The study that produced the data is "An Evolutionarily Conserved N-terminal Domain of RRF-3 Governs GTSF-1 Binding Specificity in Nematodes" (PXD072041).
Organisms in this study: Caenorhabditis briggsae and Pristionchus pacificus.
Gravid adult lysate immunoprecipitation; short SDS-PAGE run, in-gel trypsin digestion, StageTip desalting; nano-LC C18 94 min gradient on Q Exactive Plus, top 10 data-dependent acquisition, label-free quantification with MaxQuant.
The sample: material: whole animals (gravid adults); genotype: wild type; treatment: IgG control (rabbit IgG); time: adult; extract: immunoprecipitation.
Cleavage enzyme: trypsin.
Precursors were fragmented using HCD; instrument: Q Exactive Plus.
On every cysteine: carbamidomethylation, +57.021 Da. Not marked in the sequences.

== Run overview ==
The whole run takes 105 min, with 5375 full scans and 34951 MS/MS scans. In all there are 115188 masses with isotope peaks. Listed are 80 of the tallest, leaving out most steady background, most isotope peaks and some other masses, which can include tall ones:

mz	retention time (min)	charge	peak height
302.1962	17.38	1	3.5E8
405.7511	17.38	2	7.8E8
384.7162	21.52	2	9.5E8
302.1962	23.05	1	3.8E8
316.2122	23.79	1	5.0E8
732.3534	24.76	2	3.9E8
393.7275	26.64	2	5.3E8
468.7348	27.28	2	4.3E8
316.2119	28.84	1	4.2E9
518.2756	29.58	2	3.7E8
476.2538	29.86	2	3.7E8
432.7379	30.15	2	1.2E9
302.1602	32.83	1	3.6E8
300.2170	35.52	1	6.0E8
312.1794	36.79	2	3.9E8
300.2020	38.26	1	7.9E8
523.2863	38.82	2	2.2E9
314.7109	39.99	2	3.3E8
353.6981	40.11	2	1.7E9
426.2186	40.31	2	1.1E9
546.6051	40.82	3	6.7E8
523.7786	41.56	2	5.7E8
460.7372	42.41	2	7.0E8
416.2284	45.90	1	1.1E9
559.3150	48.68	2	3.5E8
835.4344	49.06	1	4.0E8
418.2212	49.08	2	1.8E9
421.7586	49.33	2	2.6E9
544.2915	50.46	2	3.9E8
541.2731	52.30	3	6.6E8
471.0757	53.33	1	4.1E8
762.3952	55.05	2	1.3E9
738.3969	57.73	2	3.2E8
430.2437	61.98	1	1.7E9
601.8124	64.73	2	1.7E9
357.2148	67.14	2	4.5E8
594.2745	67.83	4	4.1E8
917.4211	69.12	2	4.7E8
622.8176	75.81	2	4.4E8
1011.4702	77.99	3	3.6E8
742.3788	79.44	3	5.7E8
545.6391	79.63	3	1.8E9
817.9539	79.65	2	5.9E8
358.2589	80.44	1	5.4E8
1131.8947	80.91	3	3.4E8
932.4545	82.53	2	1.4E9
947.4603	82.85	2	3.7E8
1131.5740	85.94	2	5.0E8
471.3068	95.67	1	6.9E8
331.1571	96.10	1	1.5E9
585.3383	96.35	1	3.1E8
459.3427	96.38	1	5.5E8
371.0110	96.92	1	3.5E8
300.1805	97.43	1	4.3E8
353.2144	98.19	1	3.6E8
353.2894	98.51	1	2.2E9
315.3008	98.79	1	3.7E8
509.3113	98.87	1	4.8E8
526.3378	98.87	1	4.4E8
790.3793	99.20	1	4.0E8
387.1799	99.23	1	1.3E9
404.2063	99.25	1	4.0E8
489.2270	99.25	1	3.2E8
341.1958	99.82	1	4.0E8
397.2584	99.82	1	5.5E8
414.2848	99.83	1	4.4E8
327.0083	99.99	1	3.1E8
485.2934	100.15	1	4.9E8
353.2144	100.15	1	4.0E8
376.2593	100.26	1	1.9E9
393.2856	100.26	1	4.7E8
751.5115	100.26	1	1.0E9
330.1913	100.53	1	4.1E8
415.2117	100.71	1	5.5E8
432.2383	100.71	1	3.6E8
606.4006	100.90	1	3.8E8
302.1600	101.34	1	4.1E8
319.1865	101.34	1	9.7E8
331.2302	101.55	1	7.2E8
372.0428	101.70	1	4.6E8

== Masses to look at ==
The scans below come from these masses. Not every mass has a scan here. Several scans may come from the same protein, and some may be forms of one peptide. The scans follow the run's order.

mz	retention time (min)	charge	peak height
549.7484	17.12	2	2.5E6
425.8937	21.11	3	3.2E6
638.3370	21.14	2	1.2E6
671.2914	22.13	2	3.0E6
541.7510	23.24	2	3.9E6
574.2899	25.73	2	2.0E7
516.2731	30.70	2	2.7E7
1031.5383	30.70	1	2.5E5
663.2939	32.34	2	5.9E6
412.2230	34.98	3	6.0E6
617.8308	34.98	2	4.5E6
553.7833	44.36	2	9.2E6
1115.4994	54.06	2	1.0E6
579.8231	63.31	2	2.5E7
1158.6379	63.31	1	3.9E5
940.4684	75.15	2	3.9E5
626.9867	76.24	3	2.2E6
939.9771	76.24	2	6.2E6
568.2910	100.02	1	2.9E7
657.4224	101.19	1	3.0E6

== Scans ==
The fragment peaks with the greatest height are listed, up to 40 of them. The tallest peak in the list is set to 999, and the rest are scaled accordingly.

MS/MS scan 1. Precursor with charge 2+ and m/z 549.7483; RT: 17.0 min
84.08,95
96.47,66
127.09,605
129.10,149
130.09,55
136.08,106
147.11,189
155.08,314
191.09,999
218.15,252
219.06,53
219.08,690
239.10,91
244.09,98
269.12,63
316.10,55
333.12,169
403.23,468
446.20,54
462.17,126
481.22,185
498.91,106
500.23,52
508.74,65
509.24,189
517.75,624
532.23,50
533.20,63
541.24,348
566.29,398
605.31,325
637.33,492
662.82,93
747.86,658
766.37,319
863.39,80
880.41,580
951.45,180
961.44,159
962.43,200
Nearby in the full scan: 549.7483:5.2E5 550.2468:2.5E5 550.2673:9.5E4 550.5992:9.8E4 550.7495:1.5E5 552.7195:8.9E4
First choice: M[Oxidation]ANEAYGQAK 0.99
From: Lam-2 (WBGene00276112, A0A2A6CR85, Pristionchus pacificus)
Ions assigned: 147.11 is y1, 218.15 is y2, 403.23 is y4, 566.29 is y5, 637.33 is y6, 766.37 is y7, 880.41 is y8, 951.45 is y9, 219.08 is b2, 333.12 is b3, 462.17 is b4, 533.20 is b5, 129.10 is y1-H2O, 130.09 is y1-NH3, 863.39 is y8-NH3, 155.08 is b2-CH4SO, 269.12 is b3-CH4SO, 316.10 is b3-NH3, 191.09 is a2, 517.75 is precursor-CH4SO^2, 541.24 is precursor-NH3^2, 244.09 is int NE, 84.08 is Imm-K-NH3, 136.08 is Imm-Y

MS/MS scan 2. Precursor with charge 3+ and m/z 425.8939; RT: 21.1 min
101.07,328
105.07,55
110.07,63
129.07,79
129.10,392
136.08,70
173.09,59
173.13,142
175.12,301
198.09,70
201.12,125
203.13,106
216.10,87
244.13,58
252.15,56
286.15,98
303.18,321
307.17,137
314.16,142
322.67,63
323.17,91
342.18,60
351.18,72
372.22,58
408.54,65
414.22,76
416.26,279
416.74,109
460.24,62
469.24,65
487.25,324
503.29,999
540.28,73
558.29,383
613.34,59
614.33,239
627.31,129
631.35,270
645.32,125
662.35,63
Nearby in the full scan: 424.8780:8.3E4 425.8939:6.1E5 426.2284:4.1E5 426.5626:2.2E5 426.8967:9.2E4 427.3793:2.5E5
First choice: KTAADASQSLQR 0.99
From: Lam-2 (WBGene00276112, A0A2A6CR85, Pristionchus pacificus)
Ions assigned: 175.12 is y1, 303.18 is y2, 416.26 is y3, 503.29 is y4, 252.15 is y4^2, 631.35 is y5, 372.22 is b4, 487.25 is b5, 244.13 is b5^2, 558.29 is b6, 645.32 is b7, 323.17 is b7^2, 286.15 is y2-NH3, 613.34 is y5-H2O, 614.33 is y5-NH3, 307.17 is y5-H2O^2, 351.18 is y6-NH3^2, 469.24 is b5-H2O, 540.28 is b6-H2O, 627.31 is b7-H2O, 314.16 is b7-H2O^2, 173.09 is int TA, 173.13 is int SL-CO, 198.09 is int SQ-H2O, 201.12 is int SL, 216.10 is int SQ, 101.07 is Imm-Q

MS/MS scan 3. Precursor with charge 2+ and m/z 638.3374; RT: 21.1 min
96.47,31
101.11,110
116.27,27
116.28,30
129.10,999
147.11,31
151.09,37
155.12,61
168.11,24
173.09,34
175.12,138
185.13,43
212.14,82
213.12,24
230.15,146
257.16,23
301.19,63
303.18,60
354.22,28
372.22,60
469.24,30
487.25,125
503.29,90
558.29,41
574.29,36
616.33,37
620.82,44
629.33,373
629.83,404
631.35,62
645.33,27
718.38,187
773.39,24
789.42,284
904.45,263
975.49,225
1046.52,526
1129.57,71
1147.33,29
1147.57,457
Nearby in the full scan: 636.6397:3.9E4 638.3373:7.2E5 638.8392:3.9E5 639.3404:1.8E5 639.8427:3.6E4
The same neutral mass as scan 2, at another charge and at about the same time. Recurring here: that scan's b4, b5, b6, b7, y1, y2, y4 and y5.
First choice: KTAADASQSLQR 0.99
From: Lam-2 (WBGene00276112, A0A2A6CR85, Pristionchus pacificus)
Ions assigned: 175.12 is y1, 303.18 is y2, 503.29 is y4, 631.35 is y5, 718.38 is y6, 789.42 is y7, 904.45 is y8, 975.49 is y9, 1046.52 is y10, 1147.57 is y11, 574.29 is y11^2, 230.15 is b2, 301.19 is b3, 372.22 is b4, 487.25 is b5, 558.29 is b6, 645.33 is b7, 1129.57 is y11-H2O, 212.14 is b2-H2O, 213.12 is b2-NH3, 354.22 is b4-H2O, 469.24 is b5-H2O, 101.11 is a1, 629.33 is precursor-H2O^2, 629.83 is precursor-NH3^2, 173.09 is int TA

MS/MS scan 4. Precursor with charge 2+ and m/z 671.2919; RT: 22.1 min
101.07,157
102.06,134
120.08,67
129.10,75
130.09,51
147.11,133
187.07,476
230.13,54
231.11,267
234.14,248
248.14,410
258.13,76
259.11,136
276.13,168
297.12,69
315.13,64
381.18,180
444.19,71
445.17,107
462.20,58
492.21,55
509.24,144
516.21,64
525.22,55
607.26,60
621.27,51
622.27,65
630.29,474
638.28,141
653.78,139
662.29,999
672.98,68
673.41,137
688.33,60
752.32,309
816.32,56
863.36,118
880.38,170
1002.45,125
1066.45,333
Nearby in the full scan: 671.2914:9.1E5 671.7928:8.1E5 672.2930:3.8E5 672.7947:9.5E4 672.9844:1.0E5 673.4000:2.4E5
First choice: QFGEQNEQM[Oxidation]SK 0.99
From: Lam-2 (WBGene00276112, A0A2A6CR85, Pristionchus pacificus)
Ions assigned: 147.11 is y1, 234.14 is y2, 381.18 is y3, 509.24 is y4, 638.28 is y5, 752.32 is y6, 880.38 is y7, 1066.45 is y9, 607.26 is y10^2, 276.13 is b2, 462.20 is b4, 129.10 is y1-H2O, 130.09 is y1-NH3, 492.21 is y4-NH3, 863.36 is y7-NH3, 1002.45 is y9-CH4SO, 258.13 is b2-H2O, 259.11 is b2-NH3, 444.19 is b4-H2O, 445.17 is b4-NH3, 816.32 is b7-NH3, 101.07 is a1, 248.14 is a2, 662.29 is precursor-H2O^2, 187.07 is int GE, 297.12 is int GEQ-H2O, 315.13 is int GEQ, 102.06 is Imm-E, 120.08 is Imm-F

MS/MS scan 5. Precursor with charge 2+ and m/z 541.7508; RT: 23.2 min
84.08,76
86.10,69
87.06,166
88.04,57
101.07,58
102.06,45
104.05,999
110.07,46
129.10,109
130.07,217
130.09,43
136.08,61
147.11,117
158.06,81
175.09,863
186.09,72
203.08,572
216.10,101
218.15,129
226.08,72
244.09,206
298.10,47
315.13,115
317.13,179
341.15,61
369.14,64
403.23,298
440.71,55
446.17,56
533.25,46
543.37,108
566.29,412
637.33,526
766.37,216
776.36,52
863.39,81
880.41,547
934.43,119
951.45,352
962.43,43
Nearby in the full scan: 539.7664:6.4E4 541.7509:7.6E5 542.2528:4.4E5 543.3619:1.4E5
Relative to scan 1, the neutral mass is about 15.99 Da lighter. Recurring here: that scan's y1, y2, y4, y5, y6, y7, y8 and y9. Moved by the same mass: that scan's b2 to 203.08, b3 to 317.13, b4 to 446.17.
First choice: MANEAYGQAK 0.99
From: Lam-2 (WBGene00276112, A0A2A6CR85, Pristionchus pacificus)
Ions assigned: 147.11 is y1, 218.15 is y2, 403.23 is y4, 566.29 is y5, 637.33 is y6, 766.37 is y7, 880.41 is y8, 440.71 is y8^2, 951.45 is y9, 203.08 is b2, 317.13 is b3, 446.17 is b4, 129.10 is y1-H2O, 130.09 is y1-NH3, 863.39 is y8-NH3, 934.43 is y9-NH3, 175.09 is a2, 186.09 is int AN, 216.10 is int NE-CO, 226.08 is int NE-H2O, 244.09 is int NE, 315.13 is int ANE, 84.08 is Imm-K-NH3, 87.06 is Imm-N, 101.07 is Imm-Q, 102.06 is Imm-E, 104.05 is Imm-M, 136.08 is Imm-Y

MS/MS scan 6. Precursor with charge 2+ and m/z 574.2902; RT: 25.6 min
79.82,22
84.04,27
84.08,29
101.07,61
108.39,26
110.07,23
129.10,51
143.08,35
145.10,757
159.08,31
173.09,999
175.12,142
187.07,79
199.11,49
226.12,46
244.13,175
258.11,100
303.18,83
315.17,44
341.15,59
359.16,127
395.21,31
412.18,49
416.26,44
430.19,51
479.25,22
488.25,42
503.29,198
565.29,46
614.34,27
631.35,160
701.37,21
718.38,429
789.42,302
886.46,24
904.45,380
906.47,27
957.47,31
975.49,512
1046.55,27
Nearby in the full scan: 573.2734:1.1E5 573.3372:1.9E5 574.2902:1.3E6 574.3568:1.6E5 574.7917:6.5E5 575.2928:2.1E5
Relative to scan 2, the neutral mass is about 128.09 Da lighter. Shared peaks include scan 2's y1, y2, y3, y4 and y5. Moved by the same mass: scan 2's b4 to 244.13 (b3 here), b5 to 359.16 (b4 here), b6 to 430.19 (b5 here).
First choice: TAADASQSLQR 0.99
From: Lam-2 (WBGene00276112, A0A2A6CR85, Pristionchus pacificus)
Ions assigned: 175.12 is y1, 303.18 is y2, 416.26 is y3, 503.29 is y4, 631.35 is y5, 718.38 is y6, 789.42 is y7, 395.21 is y7^2, 904.45 is y8, 975.49 is y9, 488.25 is y9^2, 173.09 is b2, 244.13 is b3, 359.16 is b4, 430.19 is b5, 957.47 is y9-H2O, 479.25 is y9-H2O^2, 226.12 is b3-H2O, 341.15 is b4-H2O, 412.18 is b5-H2O, 145.10 is a2, 143.08 is int AA, 159.08 is int AS, 187.07 is int AD, 258.11 is int AAD, 84.04 is Imm-Q-NH3, 101.07 is Imm-Q

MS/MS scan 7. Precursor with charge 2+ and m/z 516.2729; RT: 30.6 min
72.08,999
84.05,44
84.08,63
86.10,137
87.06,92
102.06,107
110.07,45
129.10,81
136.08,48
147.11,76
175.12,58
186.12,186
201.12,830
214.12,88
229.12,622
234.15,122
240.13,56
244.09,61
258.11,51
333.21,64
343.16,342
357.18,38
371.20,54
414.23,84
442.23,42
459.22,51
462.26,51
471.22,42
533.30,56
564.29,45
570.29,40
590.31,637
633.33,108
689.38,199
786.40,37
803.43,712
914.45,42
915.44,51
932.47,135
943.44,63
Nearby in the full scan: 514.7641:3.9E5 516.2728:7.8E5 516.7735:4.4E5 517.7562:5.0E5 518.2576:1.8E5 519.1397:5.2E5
First choice: VENVGAEVSK 0.99
From: Lam-2 (WBGene00276112, A0A2A6CR85, Pristionchus pacificus)
Ions assigned: 147.11 is y1, 234.15 is y2, 333.21 is y3, 462.26 is y4, 533.30 is y5, 590.31 is y6, 689.38 is y7, 803.43 is y8, 932.47 is y9, 229.12 is b2, 343.16 is b3, 442.23 is b4, 570.29 is b6, 129.10 is y1-H2O, 786.40 is y8-NH3, 914.45 is y9-H2O, 915.44 is y9-NH3, 201.12 is a2, 414.23 is a4, 186.12 is int NV-CO, 214.12 is int NV, 244.09 is int EN, 258.11 is int GAE, 357.18 is int VGAE, 72.08 is Imm-V, 84.05 is Imm-E-H2O, 84.08 is Imm-K-NH3, 87.06 is Imm-N, 102.06 is Imm-E

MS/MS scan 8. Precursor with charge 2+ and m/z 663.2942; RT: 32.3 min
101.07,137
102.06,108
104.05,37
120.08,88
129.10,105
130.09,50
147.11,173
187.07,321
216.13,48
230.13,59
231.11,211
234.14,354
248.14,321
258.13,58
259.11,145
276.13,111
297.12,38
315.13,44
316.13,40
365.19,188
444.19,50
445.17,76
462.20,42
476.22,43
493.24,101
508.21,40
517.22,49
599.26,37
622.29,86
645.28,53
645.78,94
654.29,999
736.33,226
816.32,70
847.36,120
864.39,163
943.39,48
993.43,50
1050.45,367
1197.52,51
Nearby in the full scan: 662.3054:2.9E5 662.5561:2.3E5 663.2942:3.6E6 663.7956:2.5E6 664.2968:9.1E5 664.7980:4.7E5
Relative to scan 4, the neutral mass is about 16.00 Da lighter. Shared peaks include that scan's b2, b4, y1 and y2. Moved by the same mass: that scan's y3 to 365.19, y4 to 493.24, y5 to 622.29, y6 to 736.33, y7 to 864.39.
First choice: QFGEQNEQMSK 0.99
From: Lam-2 (WBGene00276112, A0A2A6CR85, Pristionchus pacificus)
Ions assigned: 147.11 is y1, 234.14 is y2, 365.19 is y3, 493.24 is y4, 622.29 is y5, 736.33 is y6, 864.39 is y7, 993.43 is y8, 1050.45 is y9, 1197.52 is y10, 599.26 is y10^2, 276.13 is b2, 462.20 is b4, 129.10 is y1-H2O, 130.09 is y1-NH3, 216.13 is y2-H2O, 476.22 is y4-NH3, 847.36 is y7-NH3, 517.22 is y9-NH3^2, 258.13 is b2-H2O, 259.11 is b2-NH3, 316.13 is b3-NH3, 444.19 is b4-H2O, 445.17 is b4-NH3, 816.32 is b7-NH3, 943.39 is b8-H2O, 101.07 is a1, 248.14 is a2, 654.29 is precursor-H2O^2, 187.07 is int GE, 297.12 is int GEQ-H2O, 315.13 is int GEQ, 102.06 is Imm-E, 104.05 is Imm-M, 120.08 is Imm-F

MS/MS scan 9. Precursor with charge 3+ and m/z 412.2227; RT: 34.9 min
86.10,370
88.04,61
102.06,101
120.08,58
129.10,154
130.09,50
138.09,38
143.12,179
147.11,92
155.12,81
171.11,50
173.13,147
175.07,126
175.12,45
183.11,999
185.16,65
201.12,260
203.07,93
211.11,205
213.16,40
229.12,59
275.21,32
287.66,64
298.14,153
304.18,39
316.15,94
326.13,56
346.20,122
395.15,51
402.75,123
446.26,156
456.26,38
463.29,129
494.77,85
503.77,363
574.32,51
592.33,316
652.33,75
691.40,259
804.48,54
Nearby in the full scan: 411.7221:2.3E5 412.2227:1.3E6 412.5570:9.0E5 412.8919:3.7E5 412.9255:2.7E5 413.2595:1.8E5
First choice: EVDSLVESTKK 0.99
From: Lam-2 (WBGene00276112, A0A2A6CR85, Pristionchus pacificus)
Ions assigned: 147.11 is y1, 275.21 is y2, 463.29 is y4, 592.33 is y5, 691.40 is y6, 346.20 is y6^2, 804.48 is y7, 402.75 is y7^2, 446.26 is y8^2, 503.77 is y9^2, 229.12 is b2, 129.10 is y1-H2O, 130.09 is y1-NH3, 574.32 is y5-H2O, 287.66 is y5-H2O^2, 494.77 is y9-H2O^2, 211.11 is b2-H2O, 326.13 is b3-H2O, 102.06 is a1, 201.12 is a2, 316.15 is a3, 175.07 is int DS-CO, 185.16 is int LV-CO, 203.07 is int DS, 213.16 is int LV, 86.10 is Imm-L/I, 88.04 is Imm-D

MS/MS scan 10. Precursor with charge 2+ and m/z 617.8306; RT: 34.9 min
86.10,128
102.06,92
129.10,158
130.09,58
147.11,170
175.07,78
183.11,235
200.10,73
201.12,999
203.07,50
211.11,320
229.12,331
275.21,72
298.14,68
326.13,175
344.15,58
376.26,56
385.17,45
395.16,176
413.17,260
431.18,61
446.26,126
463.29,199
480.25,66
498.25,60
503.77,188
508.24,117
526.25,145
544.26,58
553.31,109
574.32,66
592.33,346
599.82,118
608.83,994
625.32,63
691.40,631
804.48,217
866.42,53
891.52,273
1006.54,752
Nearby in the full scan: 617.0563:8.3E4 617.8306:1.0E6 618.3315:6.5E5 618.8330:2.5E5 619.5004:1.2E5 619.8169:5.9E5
The same neutral mass as scan 9, in a different charge state and at about the same time. Shared peaks include that scan's y1, y2, y4, y5, y6, y7, y8^2 and y9^2.
First choice: EVDSLVESTKK 0.99
From: Lam-2 (WBGene00276112, A0A2A6CR85, Pristionchus pacificus)
Ions assigned: 147.11 is y1, 275.21 is y2, 376.26 is y3, 463.29 is y4, 592.33 is y5, 691.40 is y6, 804.48 is y7, 891.52 is y8, 446.26 is y8^2, 1006.54 is y9, 503.77 is y9^2, 553.31 is y10^2, 229.12 is b2, 344.15 is b3, 431.18 is b4, 544.26 is b5, 129.10 is y1-H2O, 130.09 is y1-NH3, 574.32 is y5-H2O, 211.11 is b2-H2O, 326.13 is b3-H2O, 413.17 is b4-H2O, 526.25 is b5-H2O, 625.32 is b6-H2O, 102.06 is a1, 201.12 is a2, 608.83 is precursor-H2O^2, 175.07 is int DS-CO, 203.07 is int DS, 86.10 is Imm-L/I

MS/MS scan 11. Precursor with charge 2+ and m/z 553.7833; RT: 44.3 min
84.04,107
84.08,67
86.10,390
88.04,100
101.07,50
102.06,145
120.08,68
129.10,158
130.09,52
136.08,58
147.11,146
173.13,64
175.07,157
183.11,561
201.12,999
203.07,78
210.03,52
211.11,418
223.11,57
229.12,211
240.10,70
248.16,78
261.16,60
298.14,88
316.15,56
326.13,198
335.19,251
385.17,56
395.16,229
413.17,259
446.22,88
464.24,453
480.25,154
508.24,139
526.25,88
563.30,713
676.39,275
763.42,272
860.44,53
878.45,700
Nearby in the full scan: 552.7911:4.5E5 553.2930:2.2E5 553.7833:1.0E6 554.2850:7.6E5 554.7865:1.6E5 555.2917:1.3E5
Relative to scan 9, this peptide measures about 128.09 Da lighter. The peaks in common include that scan's b2 and y1. Shifted by that mass: scan 9's y4 to 335.19 (y3 here), y5 to 464.24 (y4 here), y6 to 563.30 (y5 here), y7 to 676.39 (y6 here).
First choice: EVDSLVESTK 0.99
From: Lam-2 (WBGene00276112, A0A2A6CR85, Pristionchus pacificus)
Ions assigned: 147.11 is y1, 248.16 is y2, 335.19 is y3, 464.24 is y4, 563.30 is y5, 676.39 is y6, 763.42 is y7, 878.45 is y8, 229.12 is b2, 129.10 is y1-H2O, 130.09 is y1-NH3, 446.22 is y4-H2O, 860.44 is y8-H2O, 211.11 is b2-H2O, 326.13 is b3-H2O, 413.17 is b4-H2O, 526.25 is b5-H2O, 102.06 is a1, 201.12 is a2, 316.15 is a3, 175.07 is int DS-CO, 203.07 is int DS, 84.04 is Imm-E-H2O, 84.08 is Imm-K-NH3, 86.10 is Imm-L/I, 88.04 is Imm-D

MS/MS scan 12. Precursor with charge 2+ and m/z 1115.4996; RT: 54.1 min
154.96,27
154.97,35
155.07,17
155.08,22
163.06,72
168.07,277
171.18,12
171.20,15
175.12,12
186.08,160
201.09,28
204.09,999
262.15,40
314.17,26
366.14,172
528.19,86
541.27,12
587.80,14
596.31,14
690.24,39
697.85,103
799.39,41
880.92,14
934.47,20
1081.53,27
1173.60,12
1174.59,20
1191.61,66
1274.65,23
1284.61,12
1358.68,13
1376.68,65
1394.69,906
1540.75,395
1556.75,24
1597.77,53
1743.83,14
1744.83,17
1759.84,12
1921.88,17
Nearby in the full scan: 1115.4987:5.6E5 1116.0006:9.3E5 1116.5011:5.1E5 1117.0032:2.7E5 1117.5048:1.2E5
First choice: EAIFGGQN[Glycan:HexNAc2Hex3Fuc1]ISR 0.90
From: Lam-2 (WBGene00276112, A0A2A6CR85, Pristionchus pacificus)
Ions assigned: 175.12 is y1, 262.15 is y2, 201.09 is b2, 314.17 is b3, 799.39 is b8-H2O, 168.07 is ox HexNAc-2H2O, 186.08 is ox HexNAc-H2O, 204.09 is ox HexNAc, 366.14 is ox HexHexNAc, 528.19 is ox Hex2HexNAc, 596.31 is Y0^2, 697.85 is Y1^2, 1191.61 is Y0, 1394.69 is Y1, 1540.75 is Y1+Fuc, 1597.77 is Y2, 1743.83 is Y2+Fuc, 1759.84 is Y3, 1921.88 is Y4, 1744.83 is Y2+Fuc+i

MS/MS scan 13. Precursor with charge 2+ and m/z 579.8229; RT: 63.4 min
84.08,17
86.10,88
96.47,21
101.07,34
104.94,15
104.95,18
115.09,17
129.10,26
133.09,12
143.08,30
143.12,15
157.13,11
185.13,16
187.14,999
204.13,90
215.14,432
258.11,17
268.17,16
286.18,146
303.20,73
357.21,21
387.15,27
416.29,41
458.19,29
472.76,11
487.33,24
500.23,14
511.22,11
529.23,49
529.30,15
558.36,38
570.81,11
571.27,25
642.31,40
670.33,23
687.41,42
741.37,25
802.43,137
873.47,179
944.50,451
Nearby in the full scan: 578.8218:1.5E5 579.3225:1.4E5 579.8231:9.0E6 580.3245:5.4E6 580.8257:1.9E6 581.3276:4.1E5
First choice: TLAADEAAIVGK 0.99
From: Lam-2 (WBGene00276112, A0A2A6CR85, Pristionchus pacificus)
Ions assigned: 204.13 is y2, 303.20 is y3, 416.29 is y4, 487.33 is y5, 558.36 is y6, 687.41 is y7, 802.43 is y8, 873.47 is y9, 944.50 is y10, 472.76 is y10^2, 529.30 is y11^2, 215.14 is b2, 286.18 is b3, 357.21 is b4, 129.10 is y1-H2O, 268.17 is b3-H2O, 187.14 is a2, 115.09 is int AA-CO, 143.08 is int AA, 157.13 is int LA-CO, 185.13 is int LA, 258.11 is int AAD, 387.15 is int AADE, 84.08 is Imm-K-NH3, 86.10 is Imm-L/I

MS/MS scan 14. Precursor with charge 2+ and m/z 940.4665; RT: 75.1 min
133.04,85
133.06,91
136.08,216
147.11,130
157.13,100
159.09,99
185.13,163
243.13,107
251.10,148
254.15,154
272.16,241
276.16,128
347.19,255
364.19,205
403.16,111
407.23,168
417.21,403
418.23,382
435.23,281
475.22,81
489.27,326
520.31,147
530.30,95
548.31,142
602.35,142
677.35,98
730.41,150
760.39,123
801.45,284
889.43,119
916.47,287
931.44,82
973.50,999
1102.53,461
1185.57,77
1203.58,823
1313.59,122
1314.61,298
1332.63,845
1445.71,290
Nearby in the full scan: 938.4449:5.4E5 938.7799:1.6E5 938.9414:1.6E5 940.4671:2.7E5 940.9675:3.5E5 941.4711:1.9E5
First choice: ALSYLETEGN[Deamidated]AQLAAAEK 0.99
From: Lam-2 (WBGene00276112, A0A2A6CR85, Pristionchus pacificus)
Ions assigned: 147.11 is y1, 276.16 is y2, 347.19 is y3, 418.23 is y4, 489.27 is y5, 602.35 is y6, 730.41 is y7, 801.45 is y8, 916.47 is y9, 973.50 is y10, 1102.53 is y11, 1203.58 is y12, 1332.63 is y13, 1445.71 is y14, 185.13 is b2, 272.16 is b3, 435.23 is b4, 548.31 is b5, 677.35 is b6, 1185.57 is y12-H2O, 1314.61 is y13-H2O, 254.15 is b3-H2O, 417.21 is b4-H2O, 530.30 is b5-H2O, 760.39 is b7-H2O, 889.43 is b8-H2O, 157.13 is a2, 407.23 is a4, 520.31 is a5, 243.13 is int LE, 251.10 is int SY, 364.19 is int LSY, 136.08 is Imm-Y

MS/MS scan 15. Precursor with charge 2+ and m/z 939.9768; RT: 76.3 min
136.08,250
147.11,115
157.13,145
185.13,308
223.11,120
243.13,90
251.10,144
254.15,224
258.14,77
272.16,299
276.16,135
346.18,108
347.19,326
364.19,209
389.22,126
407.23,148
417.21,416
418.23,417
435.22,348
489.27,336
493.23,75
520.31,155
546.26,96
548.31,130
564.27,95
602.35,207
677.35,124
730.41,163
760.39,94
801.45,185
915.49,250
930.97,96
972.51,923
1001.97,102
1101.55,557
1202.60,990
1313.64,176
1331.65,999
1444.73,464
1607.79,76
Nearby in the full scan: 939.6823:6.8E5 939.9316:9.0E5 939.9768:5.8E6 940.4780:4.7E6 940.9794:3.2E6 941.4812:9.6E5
Against scan 14, this peptide measures about 0.98 Da lighter. The peaks in common include that scan's y1, y2, y3, y4, y5, y6, y7 and y8. Moved by the same mass: scan 14's y9 to 915.49, y10 to 972.51, y11 to 1101.55, y12 to 1202.60, y13 to 1331.65.
First choice: ALSYLETEGNAQLAAAEK 0.99
From: Lam-2 (WBGene00276112, A0A2A6CR85, Pristionchus pacificus)
Ions assigned: 147.11 is y1, 276.16 is y2, 347.19 is y3, 418.23 is y4, 489.27 is y5, 602.35 is y6, 730.41 is y7, 801.45 is y8, 915.49 is y9, 972.51 is y10, 1101.55 is y11, 1202.60 is y12, 1331.65 is y13, 1444.73 is y14, 1607.79 is y15, 185.13 is b2, 272.16 is b3, 435.22 is b4, 548.31 is b5, 677.35 is b6, 258.14 is y2-H2O, 1313.64 is y13-H2O, 254.15 is b3-H2O, 417.21 is b4-H2O, 760.39 is b7-H2O, 157.13 is a2, 407.23 is a4, 520.31 is a5, 930.97 is precursor-H2O^2, 223.11 is int SY-CO, 243.13 is int LE, 251.10 is int SY, 346.18 is int LSY-H2O, 364.19 is int LSY, 493.23 is int SYLE, 136.08 is Imm-Y

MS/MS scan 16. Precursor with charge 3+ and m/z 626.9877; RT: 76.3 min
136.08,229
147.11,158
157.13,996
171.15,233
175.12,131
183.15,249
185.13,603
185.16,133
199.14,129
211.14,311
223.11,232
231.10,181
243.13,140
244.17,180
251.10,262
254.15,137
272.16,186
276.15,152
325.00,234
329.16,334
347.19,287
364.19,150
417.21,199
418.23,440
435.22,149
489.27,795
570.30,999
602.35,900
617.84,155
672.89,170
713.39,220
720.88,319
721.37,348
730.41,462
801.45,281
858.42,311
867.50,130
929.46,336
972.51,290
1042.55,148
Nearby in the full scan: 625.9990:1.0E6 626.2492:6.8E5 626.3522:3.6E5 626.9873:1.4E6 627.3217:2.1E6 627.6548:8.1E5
Same neutral mass as scan 15, in a different charge state and at about the same time. Recurring here: scan 15's y2, y3, y4, y5, y6, y7, y8 and y10.
First choice: ALSYLETEGNAQLAAAEK 0.99
From: Lam-2 (WBGene00276112, A0A2A6CR85, Pristionchus pacificus)
Ions assigned: 147.11 is y1, 276.15 is y2, 347.19 is y3, 418.23 is y4, 489.27 is y5, 602.35 is y6, 730.41 is y7, 801.45 is y8, 972.51 is y10, 185.13 is b2, 272.16 is b3, 435.22 is b4, 713.39 is y7-NH3, 254.15 is b3-H2O, 417.21 is b4-H2O, 157.13 is a2, 244.17 is a3, 223.11 is int SY-CO, 231.10 is int ET, 243.13 is int LE, 251.10 is int SY, 364.19 is int LSY, 136.08 is Imm-Y

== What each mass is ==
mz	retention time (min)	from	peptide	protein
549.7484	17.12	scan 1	M[Oxidation]ANEAYGQAK	Lam-2 (A0A2A6CR85)
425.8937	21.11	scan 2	KTAADASQSLQR	Lam-2 (A0A2A6CR85)
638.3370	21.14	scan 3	KTAADASQSLQR	Lam-2 (A0A2A6CR85)
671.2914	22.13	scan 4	QFGEQNEQM[Oxidation]SK	Lam-2 (A0A2A6CR85)
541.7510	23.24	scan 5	MANEAYGQAK	Lam-2 (A0A2A6CR85)
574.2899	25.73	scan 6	TAADASQSLQR	Lam-2 (A0A2A6CR85)
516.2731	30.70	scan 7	VENVGAEVSK	Lam-2 (A0A2A6CR85)
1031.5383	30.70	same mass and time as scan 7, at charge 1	VENVGAEVSK	Lam-2 (A0A2A6CR85)
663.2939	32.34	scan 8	QFGEQNEQMSK	Lam-2 (A0A2A6CR85)
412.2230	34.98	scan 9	EVDSLVESTKK	Lam-2 (A0A2A6CR85)
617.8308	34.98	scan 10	EVDSLVESTKK	Lam-2 (A0A2A6CR85)
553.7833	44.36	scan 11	EVDSLVESTK	Lam-2 (A0A2A6CR85)
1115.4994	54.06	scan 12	EAIFGGQN[Glycan:HexNAc2Hex3Fuc1]ISR	Lam-2 (A0A2A6CR85)
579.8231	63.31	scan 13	TLAADEAAIVGK	Lam-2 (A0A2A6CR85)
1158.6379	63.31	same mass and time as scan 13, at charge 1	TLAADEAAIVGK	Lam-2 (A0A2A6CR85)
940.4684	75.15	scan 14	ALSYLETEGN[Deamidated]AQLAAAEK	Lam-2 (A0A2A6CR85)
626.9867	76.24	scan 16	ALSYLETEGNAQLAAAEK	Lam-2 (A0A2A6CR85)
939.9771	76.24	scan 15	ALSYLETEGNAQLAAAEK	Lam-2 (A0A2A6CR85)
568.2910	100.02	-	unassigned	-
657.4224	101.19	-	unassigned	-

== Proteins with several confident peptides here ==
- Scans 1, 2, 3, 4, 5, 6, 7, 8, 9, 10, 11, 12, 13, 14, 15 and 16: 10 peptides of Lam-2 (WBGene00276112, A0A2A6CR85, Pristionchus pacificus). These scans cover residues 1087-1096, 1104-1115, 1132-1153, 1168-1185, 1189-1199, 1221-1230 and 1238-1248 of its 1614 residues.